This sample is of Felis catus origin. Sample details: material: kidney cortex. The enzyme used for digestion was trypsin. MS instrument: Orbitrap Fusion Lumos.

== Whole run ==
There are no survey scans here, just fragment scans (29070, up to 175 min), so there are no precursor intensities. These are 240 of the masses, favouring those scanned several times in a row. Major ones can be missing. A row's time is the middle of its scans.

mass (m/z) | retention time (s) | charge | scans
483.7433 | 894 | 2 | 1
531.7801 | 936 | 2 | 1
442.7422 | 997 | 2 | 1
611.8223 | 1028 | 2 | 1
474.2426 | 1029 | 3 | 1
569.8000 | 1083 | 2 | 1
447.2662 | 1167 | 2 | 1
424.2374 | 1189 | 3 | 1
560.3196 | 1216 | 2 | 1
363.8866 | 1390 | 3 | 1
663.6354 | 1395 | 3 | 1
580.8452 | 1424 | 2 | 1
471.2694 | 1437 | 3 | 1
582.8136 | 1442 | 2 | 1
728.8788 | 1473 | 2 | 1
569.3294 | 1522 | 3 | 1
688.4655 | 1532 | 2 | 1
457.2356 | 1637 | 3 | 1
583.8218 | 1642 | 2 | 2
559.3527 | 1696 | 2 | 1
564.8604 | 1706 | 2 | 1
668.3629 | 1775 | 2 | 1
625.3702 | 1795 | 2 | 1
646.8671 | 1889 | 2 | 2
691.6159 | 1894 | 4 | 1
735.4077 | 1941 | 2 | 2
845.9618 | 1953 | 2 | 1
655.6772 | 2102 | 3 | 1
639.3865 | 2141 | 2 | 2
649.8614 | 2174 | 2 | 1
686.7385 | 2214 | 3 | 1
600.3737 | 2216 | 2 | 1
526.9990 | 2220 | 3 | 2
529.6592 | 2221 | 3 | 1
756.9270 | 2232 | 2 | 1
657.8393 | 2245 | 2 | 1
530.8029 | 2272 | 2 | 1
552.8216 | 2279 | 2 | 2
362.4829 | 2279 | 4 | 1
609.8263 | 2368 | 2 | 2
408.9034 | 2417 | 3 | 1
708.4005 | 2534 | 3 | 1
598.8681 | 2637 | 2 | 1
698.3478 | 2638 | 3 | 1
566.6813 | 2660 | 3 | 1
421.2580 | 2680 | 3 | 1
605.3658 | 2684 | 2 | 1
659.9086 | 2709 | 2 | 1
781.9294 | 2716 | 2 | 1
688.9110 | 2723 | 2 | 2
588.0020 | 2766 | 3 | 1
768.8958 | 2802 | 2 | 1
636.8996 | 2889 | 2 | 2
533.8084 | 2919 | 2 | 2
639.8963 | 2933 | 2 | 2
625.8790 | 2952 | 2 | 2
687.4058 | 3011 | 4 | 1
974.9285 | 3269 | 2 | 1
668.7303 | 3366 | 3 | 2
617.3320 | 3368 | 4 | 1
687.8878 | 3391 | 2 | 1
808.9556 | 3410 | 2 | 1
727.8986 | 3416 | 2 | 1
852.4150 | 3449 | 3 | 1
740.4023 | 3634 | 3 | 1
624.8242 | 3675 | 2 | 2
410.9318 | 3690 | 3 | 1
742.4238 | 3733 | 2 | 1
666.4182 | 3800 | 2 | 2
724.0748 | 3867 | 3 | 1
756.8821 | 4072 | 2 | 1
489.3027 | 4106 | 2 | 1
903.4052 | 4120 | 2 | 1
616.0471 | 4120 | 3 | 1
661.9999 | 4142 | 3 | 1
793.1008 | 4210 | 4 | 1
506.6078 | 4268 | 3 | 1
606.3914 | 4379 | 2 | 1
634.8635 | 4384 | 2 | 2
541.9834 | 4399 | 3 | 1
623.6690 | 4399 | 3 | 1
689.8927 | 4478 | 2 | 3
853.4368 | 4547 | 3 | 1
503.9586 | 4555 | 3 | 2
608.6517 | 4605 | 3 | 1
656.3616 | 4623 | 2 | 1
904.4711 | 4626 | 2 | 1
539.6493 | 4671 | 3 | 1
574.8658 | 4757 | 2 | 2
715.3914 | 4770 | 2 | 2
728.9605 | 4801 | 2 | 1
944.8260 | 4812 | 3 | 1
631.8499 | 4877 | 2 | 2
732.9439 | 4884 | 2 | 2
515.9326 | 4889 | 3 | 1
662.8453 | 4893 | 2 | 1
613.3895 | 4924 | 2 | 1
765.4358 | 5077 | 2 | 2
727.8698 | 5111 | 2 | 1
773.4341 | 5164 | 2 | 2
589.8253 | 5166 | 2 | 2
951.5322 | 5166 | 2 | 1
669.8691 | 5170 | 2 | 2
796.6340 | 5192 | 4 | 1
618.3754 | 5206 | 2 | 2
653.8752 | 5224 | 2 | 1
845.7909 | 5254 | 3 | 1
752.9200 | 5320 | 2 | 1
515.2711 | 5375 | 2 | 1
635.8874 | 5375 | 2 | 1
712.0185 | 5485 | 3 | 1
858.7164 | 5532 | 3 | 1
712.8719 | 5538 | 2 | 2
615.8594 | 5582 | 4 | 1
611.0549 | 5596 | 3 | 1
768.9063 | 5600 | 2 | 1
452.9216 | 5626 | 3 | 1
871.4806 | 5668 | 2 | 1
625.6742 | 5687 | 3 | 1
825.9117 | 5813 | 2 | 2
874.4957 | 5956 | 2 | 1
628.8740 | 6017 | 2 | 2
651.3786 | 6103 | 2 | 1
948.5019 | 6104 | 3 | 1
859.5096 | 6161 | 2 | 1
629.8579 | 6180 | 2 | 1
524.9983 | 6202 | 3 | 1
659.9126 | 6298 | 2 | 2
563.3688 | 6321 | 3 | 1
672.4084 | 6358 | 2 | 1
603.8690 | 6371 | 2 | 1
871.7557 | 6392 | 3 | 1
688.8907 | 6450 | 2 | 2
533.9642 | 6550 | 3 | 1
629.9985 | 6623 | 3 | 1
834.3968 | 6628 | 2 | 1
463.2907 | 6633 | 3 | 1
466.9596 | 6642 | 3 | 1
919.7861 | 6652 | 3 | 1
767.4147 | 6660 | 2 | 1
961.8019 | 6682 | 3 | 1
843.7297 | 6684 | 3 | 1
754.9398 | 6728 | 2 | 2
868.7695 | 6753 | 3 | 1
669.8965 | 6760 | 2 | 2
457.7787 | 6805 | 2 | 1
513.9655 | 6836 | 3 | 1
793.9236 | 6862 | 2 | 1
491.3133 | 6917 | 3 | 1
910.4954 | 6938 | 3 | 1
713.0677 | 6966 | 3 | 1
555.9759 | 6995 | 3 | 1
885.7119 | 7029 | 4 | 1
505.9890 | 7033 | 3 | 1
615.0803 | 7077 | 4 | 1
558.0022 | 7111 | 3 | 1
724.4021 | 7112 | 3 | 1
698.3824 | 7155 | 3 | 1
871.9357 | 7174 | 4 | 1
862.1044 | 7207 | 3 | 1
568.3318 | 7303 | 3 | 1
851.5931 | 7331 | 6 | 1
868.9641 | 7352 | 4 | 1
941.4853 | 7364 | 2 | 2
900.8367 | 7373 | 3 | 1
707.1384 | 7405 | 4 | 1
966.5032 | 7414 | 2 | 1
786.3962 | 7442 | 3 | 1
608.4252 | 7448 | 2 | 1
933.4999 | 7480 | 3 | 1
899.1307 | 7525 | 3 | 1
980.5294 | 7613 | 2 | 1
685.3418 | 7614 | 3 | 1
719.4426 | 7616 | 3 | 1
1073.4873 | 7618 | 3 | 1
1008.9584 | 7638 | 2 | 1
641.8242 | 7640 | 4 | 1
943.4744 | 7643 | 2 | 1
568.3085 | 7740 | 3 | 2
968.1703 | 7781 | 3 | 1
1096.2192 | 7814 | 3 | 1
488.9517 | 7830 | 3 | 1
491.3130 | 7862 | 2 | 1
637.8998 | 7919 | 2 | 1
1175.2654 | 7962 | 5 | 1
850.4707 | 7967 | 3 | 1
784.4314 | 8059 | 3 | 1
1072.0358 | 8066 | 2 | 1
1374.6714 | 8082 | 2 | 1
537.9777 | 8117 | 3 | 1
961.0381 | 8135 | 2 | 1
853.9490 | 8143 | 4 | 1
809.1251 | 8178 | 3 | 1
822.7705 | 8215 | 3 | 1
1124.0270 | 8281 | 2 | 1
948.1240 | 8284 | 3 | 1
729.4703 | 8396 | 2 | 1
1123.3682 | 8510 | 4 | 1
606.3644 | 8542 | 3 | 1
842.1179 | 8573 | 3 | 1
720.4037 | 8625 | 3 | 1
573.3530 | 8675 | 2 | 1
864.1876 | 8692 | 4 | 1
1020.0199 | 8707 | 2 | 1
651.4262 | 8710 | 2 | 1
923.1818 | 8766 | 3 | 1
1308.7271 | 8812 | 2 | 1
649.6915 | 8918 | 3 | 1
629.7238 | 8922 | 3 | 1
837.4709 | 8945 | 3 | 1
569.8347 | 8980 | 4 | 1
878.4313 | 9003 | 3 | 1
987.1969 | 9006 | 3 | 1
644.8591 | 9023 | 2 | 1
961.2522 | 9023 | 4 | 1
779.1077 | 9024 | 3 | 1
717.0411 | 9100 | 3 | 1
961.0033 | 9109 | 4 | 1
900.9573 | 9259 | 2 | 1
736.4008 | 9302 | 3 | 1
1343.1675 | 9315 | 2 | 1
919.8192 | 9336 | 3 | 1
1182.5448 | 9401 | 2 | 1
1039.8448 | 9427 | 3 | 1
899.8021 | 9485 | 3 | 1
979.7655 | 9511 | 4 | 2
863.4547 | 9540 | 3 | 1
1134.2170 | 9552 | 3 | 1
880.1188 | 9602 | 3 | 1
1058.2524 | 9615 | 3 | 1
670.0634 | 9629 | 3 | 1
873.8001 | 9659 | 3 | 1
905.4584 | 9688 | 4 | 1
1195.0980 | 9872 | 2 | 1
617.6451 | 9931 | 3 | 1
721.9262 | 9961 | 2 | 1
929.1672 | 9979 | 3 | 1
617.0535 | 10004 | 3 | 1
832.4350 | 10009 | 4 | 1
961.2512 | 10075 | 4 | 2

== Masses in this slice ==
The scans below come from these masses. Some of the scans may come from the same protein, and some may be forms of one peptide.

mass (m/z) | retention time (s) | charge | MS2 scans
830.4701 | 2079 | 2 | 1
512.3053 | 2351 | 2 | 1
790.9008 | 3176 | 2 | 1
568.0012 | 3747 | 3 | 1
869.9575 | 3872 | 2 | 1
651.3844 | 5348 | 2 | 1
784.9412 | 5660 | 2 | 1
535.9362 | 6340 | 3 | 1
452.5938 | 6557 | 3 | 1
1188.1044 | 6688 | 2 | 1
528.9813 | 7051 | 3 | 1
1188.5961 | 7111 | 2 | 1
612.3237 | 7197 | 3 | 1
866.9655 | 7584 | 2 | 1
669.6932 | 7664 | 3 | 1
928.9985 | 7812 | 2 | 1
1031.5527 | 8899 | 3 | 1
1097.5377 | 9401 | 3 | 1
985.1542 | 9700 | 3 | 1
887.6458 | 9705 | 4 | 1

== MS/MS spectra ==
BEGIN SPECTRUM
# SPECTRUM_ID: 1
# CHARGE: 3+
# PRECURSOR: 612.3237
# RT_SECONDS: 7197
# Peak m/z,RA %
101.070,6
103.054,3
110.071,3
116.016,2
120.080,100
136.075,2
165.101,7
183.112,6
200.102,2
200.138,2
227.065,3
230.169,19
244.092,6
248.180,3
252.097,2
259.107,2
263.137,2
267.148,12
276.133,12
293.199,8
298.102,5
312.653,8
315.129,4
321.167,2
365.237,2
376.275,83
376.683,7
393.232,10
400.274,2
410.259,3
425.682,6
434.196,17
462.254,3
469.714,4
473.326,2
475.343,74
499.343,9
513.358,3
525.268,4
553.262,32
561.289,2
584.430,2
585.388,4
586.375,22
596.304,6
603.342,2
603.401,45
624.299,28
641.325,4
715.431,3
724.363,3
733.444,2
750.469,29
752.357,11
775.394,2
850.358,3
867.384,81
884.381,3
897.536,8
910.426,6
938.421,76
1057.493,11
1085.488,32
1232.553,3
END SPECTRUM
Peak identities: 376.275 (y1 +K(tmt)) | 475.343 (y2 +V) | 603.401 (y3 +Q) | 750.469 (y4 +F) | 897.536 (y5 +F) | 393.232 (b1 +(tmt)-Y) | 553.262 (b2 +C(cam)) | 624.299 (b3 +A) | 752.357 (b4 +Q) | 867.384 (b5 +D) | 938.421 (b6 +A) | 1085.488 (b7 +F) | 1232.553 (b8 +F) | 585.388 (y3-18) | 586.375 (y3-17) | 733.444 (y4-17) | 850.358 (b5-17) | 365.237 (a1) | 525.268 (a2) | 596.304 (a3) | 724.363 (a4) | 910.426 (a6) | 1057.493 (a7) | 200.102 (AQ internal) | 244.092 (QD internal) | 276.133 (FQ internal) | 315.129 (AQD internal) | 101.070 (immonium Q) | 120.080 (immonium F) | 136.075 (immonium Y) | 230.169 (cleaved tag)
Plausible peptides:
* (tmt)-YC(cam)AQDAFFQVK(tmt) (prob. 0.99)

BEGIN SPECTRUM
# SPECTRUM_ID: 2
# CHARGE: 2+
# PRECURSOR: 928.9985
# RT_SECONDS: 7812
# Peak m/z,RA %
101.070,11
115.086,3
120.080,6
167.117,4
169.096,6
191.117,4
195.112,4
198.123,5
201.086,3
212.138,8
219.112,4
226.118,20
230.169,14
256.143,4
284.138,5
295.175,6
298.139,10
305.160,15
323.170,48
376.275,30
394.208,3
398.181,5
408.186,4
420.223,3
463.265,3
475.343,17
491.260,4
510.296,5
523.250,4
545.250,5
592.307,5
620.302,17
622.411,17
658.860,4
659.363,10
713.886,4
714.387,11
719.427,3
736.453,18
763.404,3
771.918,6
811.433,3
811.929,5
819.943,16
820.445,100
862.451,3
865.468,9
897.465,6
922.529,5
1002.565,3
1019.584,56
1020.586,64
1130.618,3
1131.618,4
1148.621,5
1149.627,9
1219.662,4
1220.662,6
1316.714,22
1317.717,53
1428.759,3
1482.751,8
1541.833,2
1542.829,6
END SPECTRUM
Peak identities: 376.275 (y1 +K(tmt)) | 475.343 (y2 +V) | 622.411 (y3 +F) | 736.453 (y4 +N) | 922.529 (y5 +W) | 1019.584 (y6 +P) | 1148.621 (y7 +E) | 1219.662 (y8 +A) | 1316.714 (y9 +P) | 658.860 (y9^2) | 1541.833 (y11 +PQ) | 819.943 (y12^2 +P) | 219.112 (b2 +FA) | 719.427 (y4-17) | 1002.565 (y6-17) | 1130.618 (y7-18) | 713.886 (y10-18^2) | 811.433 (y12-17^2) | 191.117 (a2) | 298.139 (PAE internal) | 323.170 (PPQ internal) | 394.208 (APPQ internal) | 398.181 (PWN internal) | 420.223 (PPQP internal) | 491.260 (PPQPA internal) | 523.250 (PQPAE internal) | 545.250 (PWNF internal) | 620.302 (PPQPAE internal) | 101.070 (immonium Q) | 120.080 (immonium F) | 230.169 (cleaved tag) | 811.929 (y12-17^2 M+1) | 1020.586 (y6 M+1) | 1220.662 (y8 M+1)
Plausible peptides:
* FAPPQPAEPWNFVK(tmt) (prob. 0.99)

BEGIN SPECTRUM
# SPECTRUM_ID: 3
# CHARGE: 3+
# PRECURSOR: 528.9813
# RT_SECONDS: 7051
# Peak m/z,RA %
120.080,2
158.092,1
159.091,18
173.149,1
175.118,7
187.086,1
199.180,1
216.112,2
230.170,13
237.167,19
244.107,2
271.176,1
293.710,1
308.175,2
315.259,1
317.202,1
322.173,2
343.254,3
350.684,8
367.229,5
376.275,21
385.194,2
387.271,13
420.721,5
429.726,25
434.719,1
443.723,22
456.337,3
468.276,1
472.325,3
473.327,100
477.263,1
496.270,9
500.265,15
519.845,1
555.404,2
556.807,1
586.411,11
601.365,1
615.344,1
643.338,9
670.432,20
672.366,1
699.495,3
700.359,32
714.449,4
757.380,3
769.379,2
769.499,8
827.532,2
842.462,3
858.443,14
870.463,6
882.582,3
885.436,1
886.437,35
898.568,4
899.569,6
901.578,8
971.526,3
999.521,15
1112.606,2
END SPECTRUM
Peak identities: 376.275 (y1 +K(tmt)) | 473.327 (y2 +P) | 237.167 (y2^2) | 586.411 (y3 +L) | 293.710 (y3^2) | 699.495 (y4 +L) | 367.229 (b1 +(tmt)-H) | 496.270 (b2 +E) | 643.338 (b3 +F) | 322.173 (b3^2) | 700.359 (b4 +G) | 350.684 (b4^2) | 886.437 (b5 +W) | 443.723 (b5^2) | 999.521 (b6 +L) | 500.265 (b6^2) | 1112.606 (b7 +L) | 556.807 (b7^2) | 434.719 (b5-18^2) | 468.276 (a2) | 615.344 (a3) | 672.366 (a4) | 858.443 (a5) | 971.526 (a6) | 216.112 (GW-28 internal) | 244.107 (GW internal) | 120.080 (immonium F) | 159.091 (immonium W) | 230.170 (cleaved tag)
Plausible peptides:
* (tmt)-HEFGWLLPK(tmt) (prob. 0.99)

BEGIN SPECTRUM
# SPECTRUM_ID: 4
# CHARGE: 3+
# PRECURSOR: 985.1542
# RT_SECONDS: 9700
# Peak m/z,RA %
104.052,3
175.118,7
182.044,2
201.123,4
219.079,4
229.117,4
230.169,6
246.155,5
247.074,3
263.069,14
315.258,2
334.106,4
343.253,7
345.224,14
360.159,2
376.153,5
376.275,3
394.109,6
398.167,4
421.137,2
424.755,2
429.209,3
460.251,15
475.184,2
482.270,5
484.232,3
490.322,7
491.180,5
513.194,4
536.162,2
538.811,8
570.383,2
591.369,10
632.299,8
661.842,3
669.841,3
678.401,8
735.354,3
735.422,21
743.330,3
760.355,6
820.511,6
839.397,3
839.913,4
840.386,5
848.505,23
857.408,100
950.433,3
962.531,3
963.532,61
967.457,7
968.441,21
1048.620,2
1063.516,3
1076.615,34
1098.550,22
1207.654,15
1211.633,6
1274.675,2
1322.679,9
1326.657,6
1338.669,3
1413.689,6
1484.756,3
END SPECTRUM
Peak identities: 175.118 (y1 +R) | 246.155 (y2 +A) | 345.224 (y3 +V) | 460.251 (y4 +D) | 632.299 (y6 +GD) | 760.355 (y7 +Q) | 857.408 (y8 +P) | 429.209 (y8^2) | 1098.550 (y10 +LQ) | 1211.633 (y11 +I) | 1326.657 (y12 +D) | 1413.689 (y13 +S) | 343.253 (b1 +(tmt)-L) | 490.322 (b2 +F) | 591.369 (b3 +T) | 678.401 (b4 +S) | 735.422 (b5 +G) | 848.505 (b6 +I) | 963.532 (b7 +D) | 1076.615 (b8 +L) | 1207.654 (b9 +M) | 1322.679 (b10 +D) | 743.330 (y7-17) | 839.397 (y8-18) | 840.386 (y8-17) | 967.457 (y9-18) | 968.441 (y9-17) | 484.232 (y9-18^2) | 315.258 (a1) | 820.511 (a6) | 1048.620 (a8) | 201.123 (ID-28 internal) | 219.079 (M(ox)A internal) | 229.117 (ID internal) | 247.074 (MD internal) | 263.069 (DM(ox) internal) | 334.106 (DM(ox)A internal) | 360.159 (DLM internal) | 394.109 (MDM(ox) internal) | 398.167 (PQGD internal) | 421.137 (DM(ox)AS internal) | 475.184 (DLMD internal) | 513.194 (PQGDD internal) | 104.052 (immonium M) | 230.169 (cleaved tag)
Plausible peptides:
* (tmt)-LFTSGIDLMDM(ox)ASDILQPQGDDVAR (prob. 0.95)

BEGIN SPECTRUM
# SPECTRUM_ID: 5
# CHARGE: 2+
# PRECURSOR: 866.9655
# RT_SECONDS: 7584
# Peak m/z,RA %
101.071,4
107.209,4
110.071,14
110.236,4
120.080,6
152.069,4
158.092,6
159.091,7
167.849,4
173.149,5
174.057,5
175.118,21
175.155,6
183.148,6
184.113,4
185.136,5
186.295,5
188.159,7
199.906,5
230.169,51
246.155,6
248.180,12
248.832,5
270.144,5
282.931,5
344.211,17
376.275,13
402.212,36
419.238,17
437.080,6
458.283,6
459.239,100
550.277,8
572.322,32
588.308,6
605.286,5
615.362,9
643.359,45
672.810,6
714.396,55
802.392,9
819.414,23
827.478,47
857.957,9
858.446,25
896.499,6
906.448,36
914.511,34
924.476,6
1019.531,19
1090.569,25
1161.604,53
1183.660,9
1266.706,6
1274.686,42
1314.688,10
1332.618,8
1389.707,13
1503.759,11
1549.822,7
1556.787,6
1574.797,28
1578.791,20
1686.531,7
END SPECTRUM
Peak identities: 175.118 (y1 +R) | 419.238 (y3 +PF) | 550.277 (y4 +M) | 819.414 (y7 +PTA) | 906.448 (y8 +S) | 1019.531 (y9 +I) | 1090.569 (y10 +A) | 1161.604 (y11 +A) | 1274.686 (y12 +I) | 1389.707 (y13 +D) | 344.211 (b1 +(tmt)-N) | 459.239 (b2 +D) | 572.322 (b3 +I) | 643.359 (b4 +A) | 714.396 (b5 +A) | 827.478 (b6 +I) | 914.511 (b7 +S) | 1314.688 (b11) | 158.092 (y1-17) | 402.212 (y3-17) | 802.392 (y7-17) | 896.499 (b7-18) | 615.362 (a4) | 857.957 (precursor-18^2) | 858.446 (precursor-17^2) | 270.144 (PTA internal) | 120.080 (immonium F) | 230.169 (cleaved tag)
Plausible peptides:
* (tmt)-NDIAAISPTAMPFR (prob. 0.99)

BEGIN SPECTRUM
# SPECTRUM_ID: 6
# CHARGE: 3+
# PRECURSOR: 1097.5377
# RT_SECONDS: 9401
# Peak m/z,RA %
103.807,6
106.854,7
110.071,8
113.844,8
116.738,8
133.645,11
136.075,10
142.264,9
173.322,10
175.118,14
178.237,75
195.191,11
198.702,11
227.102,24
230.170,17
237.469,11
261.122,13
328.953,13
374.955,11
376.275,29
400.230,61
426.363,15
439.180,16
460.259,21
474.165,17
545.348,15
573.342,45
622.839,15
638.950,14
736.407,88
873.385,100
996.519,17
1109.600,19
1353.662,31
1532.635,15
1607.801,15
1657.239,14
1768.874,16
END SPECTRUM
Peak identities: 175.118 (y1 +R) | 400.230 (y3 +PQ) | 873.385 (y7) | 460.259 (b2 +(tmt)-ET) | 573.342 (b3 +I) | 736.407 (b4 +Y) | 996.519 (b6 +PY) | 1109.600 (b7 +L) | 1353.662 (b9 +ED) | 545.348 (a3) | 227.102 (PE internal) | 261.122 (YP internal) | 439.180 (PDPE internal) | 474.165 (PC(cam)TD internal) | 136.075 (immonium Y) | 230.170 (cleaved tag)
Plausible peptides:
* (tmt)-ETIYPYLEDIPDPEVNWIPC(cam)TDPQR selected as M+1 (prob. 0.90)

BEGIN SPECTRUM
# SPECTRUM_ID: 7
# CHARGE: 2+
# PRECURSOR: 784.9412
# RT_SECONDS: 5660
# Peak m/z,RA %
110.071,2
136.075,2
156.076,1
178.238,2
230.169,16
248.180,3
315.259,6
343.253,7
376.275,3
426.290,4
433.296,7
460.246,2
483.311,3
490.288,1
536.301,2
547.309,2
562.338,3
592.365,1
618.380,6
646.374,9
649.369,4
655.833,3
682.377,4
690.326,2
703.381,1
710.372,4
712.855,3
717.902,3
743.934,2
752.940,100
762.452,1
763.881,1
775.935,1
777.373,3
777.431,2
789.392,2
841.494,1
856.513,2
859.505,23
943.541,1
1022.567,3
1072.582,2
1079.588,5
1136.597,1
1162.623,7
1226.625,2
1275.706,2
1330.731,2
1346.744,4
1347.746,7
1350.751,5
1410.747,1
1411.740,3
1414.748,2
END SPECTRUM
Peak identities: 376.275 (y1 +K(tmt)) | 433.296 (y2 +G) | 562.338 (y3 +E) | 649.369 (y4 +S) | 762.452 (y5 +L) | 859.505 (y6 +P) | 1022.567 (y7 +Y) | 1079.588 (y8 +G) | 1226.625 (y9 +M(ox)) | 343.253 (b1 +(tmt)-L) | 490.288 (b2 +M(ox)) | 547.309 (b3 +G) | 710.372 (b4 +Y) | 841.494 (y6-18) | 1162.623 (y9-64) | 426.290 (b2-64) | 483.311 (b3-64) | 646.374 (b4-64) | 856.513 (b6-64) | 943.541 (b7-64) | 1072.582 (b8-64) | 315.259 (a1) | 682.377 (a4) | 752.940 (precursor-64^2) | 775.935 (precursor-18^2) | 136.075 (immonium Y) | 230.169 (cleaved tag)
Plausible peptides:
* (tmt)-LM(ox)GYPLSEGK(tmt) (prob. 0.99)

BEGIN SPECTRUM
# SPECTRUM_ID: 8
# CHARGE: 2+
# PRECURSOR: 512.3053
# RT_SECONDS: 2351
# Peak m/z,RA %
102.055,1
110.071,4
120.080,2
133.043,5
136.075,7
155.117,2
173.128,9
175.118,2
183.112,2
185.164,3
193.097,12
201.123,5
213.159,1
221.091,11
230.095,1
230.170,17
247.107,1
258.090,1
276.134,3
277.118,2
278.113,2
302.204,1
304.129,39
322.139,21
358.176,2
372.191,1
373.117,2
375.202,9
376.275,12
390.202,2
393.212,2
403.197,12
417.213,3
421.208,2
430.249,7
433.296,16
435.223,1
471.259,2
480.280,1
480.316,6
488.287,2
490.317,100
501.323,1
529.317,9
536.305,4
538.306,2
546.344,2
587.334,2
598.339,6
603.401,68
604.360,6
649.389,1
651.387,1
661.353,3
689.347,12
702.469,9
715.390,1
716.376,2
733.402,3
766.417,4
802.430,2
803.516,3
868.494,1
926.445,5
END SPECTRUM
Peak identities: 376.275 (y1 +K(tmt)) | 433.296 (y2 +G) | 490.317 (y3 +G) | 603.401 (y4 +L) | 302.204 (y4^2) | 702.469 (y5 +V) | 803.516 (y6 +T) | 221.091 (b2 +GY) | 322.139 (b3 +T) | 421.208 (b4 +V) | 304.129 (b3-18) | 403.197 (b4-18) | 193.097 (a2) | 393.212 (a4) | 173.128 (TV-28 internal) | 183.112 (TV-18 internal) | 185.164 (VL-28 internal) | 201.123 (TV internal) | 213.159 (VL internal) | 136.075 (immonium Y) | 230.170 (cleaved tag)
Plausible peptides:
* GYTVLGGK(tmt) (prob. 0.99)

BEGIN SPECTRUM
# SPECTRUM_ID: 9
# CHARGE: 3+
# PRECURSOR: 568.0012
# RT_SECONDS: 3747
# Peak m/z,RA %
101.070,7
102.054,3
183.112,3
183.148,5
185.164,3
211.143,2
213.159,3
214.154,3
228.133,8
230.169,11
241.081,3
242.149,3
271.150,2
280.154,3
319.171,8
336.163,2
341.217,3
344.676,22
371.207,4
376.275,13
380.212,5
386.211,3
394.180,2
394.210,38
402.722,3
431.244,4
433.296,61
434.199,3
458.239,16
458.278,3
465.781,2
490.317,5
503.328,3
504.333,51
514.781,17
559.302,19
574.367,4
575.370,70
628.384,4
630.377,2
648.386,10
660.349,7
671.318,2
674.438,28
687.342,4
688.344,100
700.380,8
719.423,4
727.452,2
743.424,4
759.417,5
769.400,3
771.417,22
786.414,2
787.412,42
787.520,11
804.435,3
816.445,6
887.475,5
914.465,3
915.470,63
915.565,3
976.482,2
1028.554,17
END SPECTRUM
Peak identities: 376.275 (y1 +K(tmt)) | 433.296 (y2 +G) | 504.333 (y3 +A) | 575.370 (y4 +A) | 674.438 (y5 +V) | 787.520 (y6 +L) | 431.244 (b3 +(tmt)-GGS) | 559.302 (b4 +Q) | 688.344 (b5 +E) | 787.412 (b6 +V) | 915.470 (b7 +Q) | 1028.554 (b8 +L) | 671.318 (b5-17) | 769.400 (b6-18) | 660.349 (a5) | 759.417 (a6) | 887.475 (a7) | 185.164 (LV-28 internal) | 213.159 (LV internal) | 214.154 (QL-28 internal) | 228.133 (VQ internal) | 242.149 (QL internal) | 341.217 (VQL internal) | 101.070 (immonium Q) | 102.054 (immonium E) | 230.169 (cleaved tag)
Plausible peptides:
* (tmt)-GGSQEVQLVAAGK(tmt) (prob. 0.99)

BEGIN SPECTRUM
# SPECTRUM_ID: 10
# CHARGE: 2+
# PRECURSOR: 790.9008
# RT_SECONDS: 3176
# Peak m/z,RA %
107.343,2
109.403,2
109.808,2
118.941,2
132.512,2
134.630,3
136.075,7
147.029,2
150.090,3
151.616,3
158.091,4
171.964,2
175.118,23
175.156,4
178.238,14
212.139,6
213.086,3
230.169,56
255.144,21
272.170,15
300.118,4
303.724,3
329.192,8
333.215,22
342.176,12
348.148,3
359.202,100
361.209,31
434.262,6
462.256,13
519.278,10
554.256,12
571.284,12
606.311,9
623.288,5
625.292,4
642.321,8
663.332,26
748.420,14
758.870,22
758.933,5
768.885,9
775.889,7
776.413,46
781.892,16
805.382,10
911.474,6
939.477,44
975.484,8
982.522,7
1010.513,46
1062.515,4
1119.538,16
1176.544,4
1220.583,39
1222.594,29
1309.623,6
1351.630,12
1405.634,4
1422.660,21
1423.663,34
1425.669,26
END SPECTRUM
Peak identities: 175.118 (y1 +R) | 272.170 (y2 +P) | 359.202 (y3 +S) | 571.284 (y5 +PD) | 642.321 (y6 +A) | 805.382 (y7 +Y) | 975.484 (y9 +GI) | 1062.515 (y10 +S) | 1119.538 (y11 +G) | 1220.583 (y12 +T) | 361.209 (b1 +(tmt)-M) | 462.256 (b2 +T) | 519.278 (b3 +G) | 606.311 (b4 +S) | 663.332 (b5 +G) | 776.413 (b6 +I) | 939.477 (b7 +Y) | 1010.513 (b8 +A) | 1222.594 (b10 +PD) | 1309.623 (b11 +S) | 158.091 (y1-17) | 255.144 (y2-17) | 342.176 (y3-17) | 554.256 (y5-17) | 625.292 (y6-17) | 333.215 (a1) | 434.262 (a2) | 748.420 (a6) | 982.522 (a8) | 781.892 (precursor-18^2) | 213.086 (PD internal) | 300.118 (PDS internal) | 136.075 (immonium Y) | 230.169 (cleaved tag)
Plausible peptides:
* (tmt)-MTGSGIYAPDSPR (prob. 0.99)

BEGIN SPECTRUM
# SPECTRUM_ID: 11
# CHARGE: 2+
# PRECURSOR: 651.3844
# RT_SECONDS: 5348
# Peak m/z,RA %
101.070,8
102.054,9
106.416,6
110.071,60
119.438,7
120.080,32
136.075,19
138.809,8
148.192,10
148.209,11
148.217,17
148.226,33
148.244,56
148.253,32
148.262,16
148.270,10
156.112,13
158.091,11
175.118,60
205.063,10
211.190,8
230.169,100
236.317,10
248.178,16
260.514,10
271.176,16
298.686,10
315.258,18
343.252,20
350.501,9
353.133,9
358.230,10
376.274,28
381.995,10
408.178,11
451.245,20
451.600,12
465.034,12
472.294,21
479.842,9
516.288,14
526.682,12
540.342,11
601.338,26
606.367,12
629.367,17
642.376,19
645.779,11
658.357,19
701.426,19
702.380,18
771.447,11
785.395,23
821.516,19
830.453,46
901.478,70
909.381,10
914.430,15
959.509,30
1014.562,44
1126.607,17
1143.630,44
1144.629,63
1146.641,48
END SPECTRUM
Peak identities: 175.118 (y1 +R) | 701.426 (y6) | 959.509 (y8 +EE) | 343.252 (b1 +(tmt)-L) | 472.294 (b2 +E) | 601.338 (b3 +E) | 702.380 (b4 +T) | 901.478 (b6 +QA) | 1014.562 (b7 +L) | 158.091 (y1-17) | 271.176 (y2-17) | 315.258 (a1) | 642.376 (precursor-18^2) | 101.070 (immonium Q) | 102.054 (immonium E) | 230.169 (cleaved tag)
Plausible peptides:
* (tmt)-LEETQALLR (prob. 0.99)

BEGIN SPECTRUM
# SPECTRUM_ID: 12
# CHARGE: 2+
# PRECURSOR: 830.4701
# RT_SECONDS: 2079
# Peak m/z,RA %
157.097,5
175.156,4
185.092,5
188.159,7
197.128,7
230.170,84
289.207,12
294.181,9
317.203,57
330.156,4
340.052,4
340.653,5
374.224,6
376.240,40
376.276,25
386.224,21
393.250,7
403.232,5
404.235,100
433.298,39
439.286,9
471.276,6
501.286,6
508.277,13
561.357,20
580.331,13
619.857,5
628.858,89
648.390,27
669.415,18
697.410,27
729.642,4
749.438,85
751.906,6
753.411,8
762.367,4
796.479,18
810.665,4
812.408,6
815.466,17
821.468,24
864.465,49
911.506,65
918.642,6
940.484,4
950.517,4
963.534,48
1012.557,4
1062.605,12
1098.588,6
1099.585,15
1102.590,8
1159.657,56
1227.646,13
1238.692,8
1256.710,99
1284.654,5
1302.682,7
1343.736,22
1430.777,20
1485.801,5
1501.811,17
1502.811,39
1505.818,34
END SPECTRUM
Peak identities: 376.276 (y1 +K(tmt)) | 433.298 (y2 +G) | 561.357 (y3 +Q) | 648.390 (y4 +S) | 749.438 (y5 +T) | 864.465 (y6 +D) | 963.534 (y7 +V) | 1062.605 (y8 +V) | 1159.657 (y9 +P) | 580.331 (y9^2) | 1256.710 (y10 +P) | 628.858 (y10^2) | 1343.736 (y11 +S) | 317.203 (b1 +(tmt)-S) | 404.235 (b2 +S) | 501.286 (b3 +P) | 697.410 (b5 +PV) | 796.479 (b6 +V) | 911.506 (b7 +D) | 1012.557 (b8 +T) | 1099.585 (b9 +S) | 1227.646 (b10 +Q) | 1238.692 (y10-18) | 619.857 (y10-18^2) | 386.224 (b2-18) | 289.207 (a1) | 376.240 (a2) | 669.415 (a5) | 821.468 (precursor-18^2) | 157.097 (SP-28 internal) | 185.092 (SP internal) | 197.128 (PV internal) | 294.181 (PPV internal) | 393.250 (PPVV internal) | 508.277 (PPVVD internal) | 230.170 (cleaved tag)
Plausible peptides:
* (tmt)-SSPPVVDTSQGK(tmt) (prob. 0.99)

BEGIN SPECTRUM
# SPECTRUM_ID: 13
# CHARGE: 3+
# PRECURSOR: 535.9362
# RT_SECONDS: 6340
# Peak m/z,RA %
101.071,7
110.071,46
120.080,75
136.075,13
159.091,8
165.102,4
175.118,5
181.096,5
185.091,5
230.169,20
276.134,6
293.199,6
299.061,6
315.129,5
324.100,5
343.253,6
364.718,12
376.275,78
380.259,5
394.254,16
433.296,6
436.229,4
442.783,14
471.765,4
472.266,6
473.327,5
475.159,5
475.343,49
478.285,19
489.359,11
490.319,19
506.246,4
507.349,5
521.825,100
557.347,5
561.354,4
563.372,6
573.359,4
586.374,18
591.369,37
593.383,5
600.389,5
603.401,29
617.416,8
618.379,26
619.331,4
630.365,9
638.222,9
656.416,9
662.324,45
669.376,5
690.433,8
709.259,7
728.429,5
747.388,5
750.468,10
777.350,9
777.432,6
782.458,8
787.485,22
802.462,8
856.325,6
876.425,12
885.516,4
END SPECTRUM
Against scan 1, the neutral mass is about 229.16 Da lighter. Shared peaks include scan 1's y1, y2, y3 and y4. Shifted by that mass: that scan's b2 to 324.100, b5 to 638.222, b6 to 709.259, b7 to 856.325.
Peak identities: 376.275 (y1 +K(tmt)) | 475.343 (y2 +V) | 603.401 (y3 +Q) | 750.468 (y4 +F) | 324.100 (b2 +YC(cam)) | 638.222 (b5 +AQD) | 709.259 (b6 +A) | 856.325 (b7 +F) | 586.374 (y3-17) | 315.129 (AQD internal) | 475.159 (C(cam)AQD internal) | 101.071 (immonium Q) | 120.080 (immonium F) | 136.075 (immonium Y) | 230.169 (cleaved tag)
Plausible peptides:
* YC(cam)AQDAFFQVK(tmt) (prob. 0.99)

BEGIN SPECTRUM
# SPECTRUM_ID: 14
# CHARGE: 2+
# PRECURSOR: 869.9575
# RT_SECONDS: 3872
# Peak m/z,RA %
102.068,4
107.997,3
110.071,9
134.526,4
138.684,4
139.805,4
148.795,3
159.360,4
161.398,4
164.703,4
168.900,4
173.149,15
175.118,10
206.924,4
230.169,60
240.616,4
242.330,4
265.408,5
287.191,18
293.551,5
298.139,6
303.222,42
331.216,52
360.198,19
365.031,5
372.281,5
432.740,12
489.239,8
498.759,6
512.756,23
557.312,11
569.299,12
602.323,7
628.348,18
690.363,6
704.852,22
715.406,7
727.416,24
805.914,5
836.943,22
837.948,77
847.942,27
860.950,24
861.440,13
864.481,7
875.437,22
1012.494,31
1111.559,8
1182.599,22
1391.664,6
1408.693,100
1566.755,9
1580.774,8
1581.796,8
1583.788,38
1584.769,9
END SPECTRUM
Peak identities: 175.118 (y1 +R) | 360.198 (y3 +QG) | 489.239 (y4 +E) | 602.323 (y5 +L) | 715.406 (y6 +L) | 875.437 (y7 +C(cam)) | 1012.494 (y8 +H) | 1111.559 (y9 +V) | 1182.599 (y10 +A) | 1408.693 (y12 +PE) | 704.852 (y12^2) | 331.216 (b1 +(tmt)-T) | 557.312 (b3 +PE) | 628.348 (b4 +A) | 727.416 (b5 +V) | 864.481 (b6 +H) | 432.740 (b6^2) | 512.756 (b7^2 +C(cam)) | 569.299 (b8^2 +L) | 690.363 (b10^2 +LE) | 1391.664 (y12-17) | 303.222 (a1) | 860.950 (precursor-18^2) | 861.440 (precursor-17^2) | 298.139 (PEA internal) | 110.071 (immonium H) | 230.169 (cleaved tag)
Plausible peptides:
* (tmt)-TPEAVHC(cam)LLEQGR (prob. 0.99)

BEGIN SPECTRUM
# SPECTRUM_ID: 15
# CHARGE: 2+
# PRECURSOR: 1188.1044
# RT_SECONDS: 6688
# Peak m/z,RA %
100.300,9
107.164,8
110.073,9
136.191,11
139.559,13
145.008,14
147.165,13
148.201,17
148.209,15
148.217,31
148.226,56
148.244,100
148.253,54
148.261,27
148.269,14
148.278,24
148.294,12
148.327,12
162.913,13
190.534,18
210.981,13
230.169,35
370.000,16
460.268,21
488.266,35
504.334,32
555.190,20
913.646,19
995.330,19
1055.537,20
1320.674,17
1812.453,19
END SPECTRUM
Peak identities: 504.334 (y2 +QK(tmt)) | 1320.674 (y9) | 488.266 (b3 +(tmt)-SGN) | 1055.537 (b9) | 460.268 (a3) | 230.169 (cleaved tag)
Plausible peptides:
* (tmt)-SGNPNGEGLPSWPAYDQK(tmt) (prob. 0.60)

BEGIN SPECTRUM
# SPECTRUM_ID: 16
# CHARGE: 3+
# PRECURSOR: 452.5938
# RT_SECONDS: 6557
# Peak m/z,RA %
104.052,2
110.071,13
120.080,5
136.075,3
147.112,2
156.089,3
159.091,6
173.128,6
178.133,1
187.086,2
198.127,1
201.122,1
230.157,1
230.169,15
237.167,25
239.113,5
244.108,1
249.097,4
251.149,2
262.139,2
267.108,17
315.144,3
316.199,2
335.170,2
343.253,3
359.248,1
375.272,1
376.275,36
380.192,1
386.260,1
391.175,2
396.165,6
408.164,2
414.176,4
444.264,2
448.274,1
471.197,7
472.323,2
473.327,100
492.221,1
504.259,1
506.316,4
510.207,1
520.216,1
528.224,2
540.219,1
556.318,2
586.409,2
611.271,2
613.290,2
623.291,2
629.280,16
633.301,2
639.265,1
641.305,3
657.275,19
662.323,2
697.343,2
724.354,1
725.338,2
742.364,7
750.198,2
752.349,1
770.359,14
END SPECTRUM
Relative to scan 3, the neutral mass is about 229.16 Da lighter. Shared peaks include that scan's y1, y2, y2^2 and y3. Shifted by that mass: that scan's b2 to 267.108, b3 to 414.176, b4 to 471.197, b5 to 657.275, b6 to 770.359.
Peak identities: 376.275 (y1 +K(tmt)) | 473.327 (y2 +P) | 237.167 (y2^2) | 586.409 (y3 +L) | 267.108 (b2 +HE) | 414.176 (b3 +F) | 471.197 (b4 +G) | 657.275 (b5 +W) | 770.359 (b6 +L) | 359.248 (y1-17) | 249.097 (b2-18) | 396.165 (b3-18) | 639.265 (b5-18) | 752.349 (b6-18) | 239.113 (a2) | 629.280 (a5) | 742.364 (a6) | 244.108 (GW internal) | 391.175 (FGW internal) | 504.259 (FGWL internal) | 520.216 (EFGW internal) | 110.071 (immonium H) | 120.080 (immonium F) | 159.091 (immonium W) | 230.169 (cleaved tag)
Plausible peptides:
* HEFGWLLPK(tmt) (prob. 0.99)

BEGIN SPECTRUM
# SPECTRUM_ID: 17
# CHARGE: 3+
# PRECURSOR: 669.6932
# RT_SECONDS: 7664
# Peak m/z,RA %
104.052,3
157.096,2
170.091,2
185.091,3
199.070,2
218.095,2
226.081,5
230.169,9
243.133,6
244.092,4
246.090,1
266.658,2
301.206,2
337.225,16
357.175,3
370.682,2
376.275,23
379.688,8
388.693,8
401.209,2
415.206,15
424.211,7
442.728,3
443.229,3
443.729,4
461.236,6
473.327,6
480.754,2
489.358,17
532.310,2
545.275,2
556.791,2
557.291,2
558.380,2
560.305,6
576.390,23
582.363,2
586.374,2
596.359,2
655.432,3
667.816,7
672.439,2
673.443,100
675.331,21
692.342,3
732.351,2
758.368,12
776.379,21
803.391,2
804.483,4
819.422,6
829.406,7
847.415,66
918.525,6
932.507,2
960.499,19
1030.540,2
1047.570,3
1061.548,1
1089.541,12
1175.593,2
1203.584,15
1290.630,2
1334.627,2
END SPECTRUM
Peak identities: 376.275 (y1 +K(tmt)) | 489.358 (y2 +L) | 576.390 (y3 +S) | 673.443 (y4 +P) | 337.225 (y4^2) | 804.483 (y5 +M) | 918.525 (y6 +N) | 1047.570 (y7 +E) | 301.206 (b1 +(tmt)-A) | 461.236 (b2 +C(cam)) | 560.305 (b3 +V) | 675.331 (b4 +D) | 776.379 (b5 +T) | 847.415 (b6 +A) | 960.499 (b7 +L) | 1089.541 (b8 +E) | 1203.584 (b9 +N) | 1334.627 (b10 +M) | 558.380 (y3-18) | 655.432 (y4-18) | 1030.540 (y7-17) | 443.229 (b2-18) | 758.368 (b5-18) | 829.406 (b6-18) | 532.310 (a3) | 819.422 (a6) | 932.507 (a7) | 1061.548 (a8) | 1175.593 (a9) | 157.096 (PS-28 internal) | 185.091 (PS internal) | 218.095 (NM-28 internal) | 226.081 (EN-18 internal) | 243.133 (LE internal) | 244.092 (EN internal) | 246.090 (NM internal) | 357.175 (LEN internal) | 104.052 (immonium M) | 230.169 (cleaved tag)
Plausible peptides:
* (tmt)-AC(cam)VDTALENMPSLK(tmt) (prob. 0.99)

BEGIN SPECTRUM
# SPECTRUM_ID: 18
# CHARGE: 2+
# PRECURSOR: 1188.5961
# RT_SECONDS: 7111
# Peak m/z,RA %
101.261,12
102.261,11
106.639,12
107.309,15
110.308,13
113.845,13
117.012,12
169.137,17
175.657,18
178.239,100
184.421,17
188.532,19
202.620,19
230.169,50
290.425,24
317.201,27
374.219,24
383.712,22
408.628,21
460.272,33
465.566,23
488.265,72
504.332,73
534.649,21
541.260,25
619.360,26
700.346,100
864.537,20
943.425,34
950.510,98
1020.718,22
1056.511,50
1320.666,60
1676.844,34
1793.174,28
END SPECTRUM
Peak identities: 504.332 (y2 +QK(tmt)) | 619.360 (y3 +D) | 950.510 (y6 +PAY) | 1320.666 (y9 +PSW) | 1676.844 (y13) | 317.201 (b1 +(tmt)-S) | 374.219 (b2 +G) | 488.265 (b3 +N) | 700.346 (b5 +PN(deam)) | 943.425 (b8 +GEG) | 1056.511 (b9 +L) | 460.272 (a3) | 230.169 (cleaved tag)
Plausible peptides:
* (tmt)-SGNPN(deam)GEGLPSWPAYDQK(tmt) (prob. 0.98)

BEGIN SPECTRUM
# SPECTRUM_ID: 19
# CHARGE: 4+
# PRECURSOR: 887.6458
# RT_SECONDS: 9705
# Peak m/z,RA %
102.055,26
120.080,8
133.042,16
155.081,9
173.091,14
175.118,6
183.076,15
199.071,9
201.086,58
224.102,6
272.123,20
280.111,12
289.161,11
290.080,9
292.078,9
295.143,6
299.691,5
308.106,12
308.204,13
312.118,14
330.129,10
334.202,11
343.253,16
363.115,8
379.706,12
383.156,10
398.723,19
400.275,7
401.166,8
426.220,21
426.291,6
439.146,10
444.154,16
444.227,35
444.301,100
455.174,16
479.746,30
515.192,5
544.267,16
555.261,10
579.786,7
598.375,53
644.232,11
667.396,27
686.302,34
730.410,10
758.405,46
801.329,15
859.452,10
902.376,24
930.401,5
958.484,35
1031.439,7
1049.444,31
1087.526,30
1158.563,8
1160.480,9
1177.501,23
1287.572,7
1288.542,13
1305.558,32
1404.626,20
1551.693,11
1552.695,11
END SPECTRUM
Peak identities: 175.118 (y1 +R) | 289.161 (y2 +N) | 426.220 (y3 +H) | 555.261 (y4 +E) | 686.302 (y5 +M) | 801.329 (y6 +D) | 401.166 (y6^2) | 902.376 (y7 +T) | 1049.444 (y8 +F) | 1177.501 (y9 +Q) | 1305.558 (y10 +Q) | 1404.626 (y11 +V) | 1551.693 (y12 +F) | 343.253 (b1 +(tmt)-L) | 444.301 (b2 +T) | 598.375 (b4 +PG) | 758.405 (b5 +C(cam)) | 958.484 (b7 +EA) | 1087.526 (b8 +E) | 1158.563 (b9 +A) | 1031.439 (y8-18) | 1160.480 (y9-17) | 1288.542 (y10-17) | 426.291 (b2-18) | 730.410 (a5) | 155.081 (PG internal) | 173.091 (EA-28 internal) | 183.076 (EA-18 internal) | 201.086 (EA internal) | 272.123 (AEA internal) | 280.111 (C(cam)F-28 internal) | 290.080 (C(cam)E internal) | 292.078 (MC(cam) internal) | 295.143 (FF internal) | 308.106 (C(cam)F internal) | 312.118 (EAE-18 internal) | 330.129 (EAE internal) | 363.115 (AMC(cam) internal) | 439.146 (MC(cam)F internal) | 444.154 (PGC(cam)E internal) | 455.174 (C(cam)FF internal) | 515.192 (PGC(cam)EA internal) | 644.232 (PGC(cam)EAE internal) | 102.055 (immonium E) | 120.080 (immonium F) | 133.042 (immonium C(cam)) | 1552.695 (y12 M+1)
Plausible peptides:
* (tmt)-LTPGC(cam)EAEAEAEAMC(cam)FFVQQFTDMEHNR (prob. 0.99)

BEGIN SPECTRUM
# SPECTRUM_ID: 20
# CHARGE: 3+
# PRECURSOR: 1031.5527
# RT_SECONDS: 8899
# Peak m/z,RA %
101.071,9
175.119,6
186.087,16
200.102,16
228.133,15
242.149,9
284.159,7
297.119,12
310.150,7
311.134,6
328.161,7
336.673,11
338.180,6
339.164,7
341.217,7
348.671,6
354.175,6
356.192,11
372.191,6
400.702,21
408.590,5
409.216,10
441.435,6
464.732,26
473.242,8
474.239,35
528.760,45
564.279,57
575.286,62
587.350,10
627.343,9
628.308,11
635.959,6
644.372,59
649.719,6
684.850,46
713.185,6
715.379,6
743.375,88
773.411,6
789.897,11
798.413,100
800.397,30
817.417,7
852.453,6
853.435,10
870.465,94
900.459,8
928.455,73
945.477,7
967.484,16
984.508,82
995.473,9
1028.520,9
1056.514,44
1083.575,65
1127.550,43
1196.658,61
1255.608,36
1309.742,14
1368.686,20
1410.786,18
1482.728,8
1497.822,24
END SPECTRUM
Peak identities: 175.119 (y1 +R) | 587.350 (y5) | 644.372 (y6 +G) | 773.411 (y7 +E) | 870.465 (y8 +P) | 984.508 (y9 +N) | 1083.575 (y10 +V) | 1196.658 (y11 +L) | 1309.742 (y12 +L) | 1410.786 (y13 +T) | 1497.822 (y14 +S) | 474.239 (b2 +(tmt)-ED) | 575.286 (b3 +T) | 743.375 (b5 +PA) | 800.397 (b6 +G) | 928.455 (b7 +Q) | 1056.514 (b8 +Q) | 1127.550 (b9 +A) | 1255.608 (b10 +Q) | 1368.686 (b11 +L) | 1482.728 (b12 +N) | 627.343 (y6-17) | 852.453 (y8-18) | 853.435 (y8-17) | 967.484 (y9-17) | 715.379 (a5) | 900.459 (a7) | 1028.520 (a8) | 186.087 (GQ internal) | 200.102 (QA internal) | 228.133 (LN internal) | 242.149 (QL internal) | 328.161 (QQA internal) | 341.217 (LNL internal) | 354.175 (PAGQ internal) | 356.192 (QLN internal) | 101.071 (immonium Q)
Plausible peptides:
* (tmt)-EDTPAGQQAQLNLSTLLVNPEGPTLTR (prob. 0.99)

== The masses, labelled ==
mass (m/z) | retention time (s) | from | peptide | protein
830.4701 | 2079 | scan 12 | (tmt)-SSPPVVDTSQGK(tmt) | CES-K1
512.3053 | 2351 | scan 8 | GYTVLGGK(tmt) | FASN
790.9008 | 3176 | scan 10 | (tmt)-MTGSGIYAPDSPR | VNN1
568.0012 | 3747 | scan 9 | (tmt)-GGSQEVQLVAAGK(tmt) | FASN
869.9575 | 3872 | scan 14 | (tmt)-TPEAVHC(cam)LLEQGR | FASN
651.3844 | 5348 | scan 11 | (tmt)-LEETQALLR | DCTN1
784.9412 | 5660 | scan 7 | (tmt)-LM(ox)GYPLSEGK(tmt) | CES-K1
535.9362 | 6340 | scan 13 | YC(cam)AQDAFFQVK(tmt) | ECH1
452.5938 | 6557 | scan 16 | HEFGWLLPK(tmt) | CES-K1
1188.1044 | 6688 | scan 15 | (tmt)-SGNPNGEGLPSWPAYDQK(tmt) (uncertain) | CES-K1, if the peptide is right
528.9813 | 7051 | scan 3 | (tmt)-HEFGWLLPK(tmt) | CES-K1
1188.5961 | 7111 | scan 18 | (tmt)-SGNPN(deam)GEGLPSWPAYDQK(tmt) | CES-K1
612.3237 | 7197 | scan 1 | (tmt)-YC(cam)AQDAFFQVK(tmt) | ECH1
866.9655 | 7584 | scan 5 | (tmt)-NDIAAISPTAMPFR | FASN
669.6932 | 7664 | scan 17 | (tmt)-AC(cam)VDTALENMPSLK(tmt) | FASN
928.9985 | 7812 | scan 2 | FAPPQPAEPWNFVK(tmt) | CES-K1
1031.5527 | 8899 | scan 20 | (tmt)-EDTPAGQQAQLNLSTLLVNPEGPTLTR | FASN
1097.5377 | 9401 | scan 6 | (tmt)-ETIYPYLEDIPDPEVNWIPC(cam)TDPQR selected as M+1 | a variant or close relative of VNN1
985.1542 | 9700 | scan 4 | (tmt)-LFTSGIDLMDM(ox)ASDILQPQGDDVAR | ECH1
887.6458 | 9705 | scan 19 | (tmt)-LTPGC(cam)EAEAEAEAMC(cam)FFVQQFTDMEHNR | FASN

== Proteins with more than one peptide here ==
- Scans 1, 4 and 13: 2 peptides of Enoyl-CoA hydratase 1 (ECH1, A0ABI8AAK7). These scans cover residues 105-129 and 178-188 of its 320 residues.
- Scans 2, 3, 7, 12, 16 and 18: 5 peptides of Carboxylic ester hydrolase (CES-K1, Q766D7). These scans cover residues 22-33, 66-79, 353-371 and 505-522 of its 566 residues. Scan 15 may belong here too.
- Scans 5, 8, 9, 14, 17, 19 and 20: 7 peptides of Fatty acid synthase (FASN, A0ABI7YDG3). These scans cover residues 583-595, 608-642, 1381-1394, 2363-2389 and 2512-2539 of its 2668 residues.
- Scans 6 and 10: 2 peptides of Pantetheinase (VNN1, A0ABI7XA64) or of its close relatives.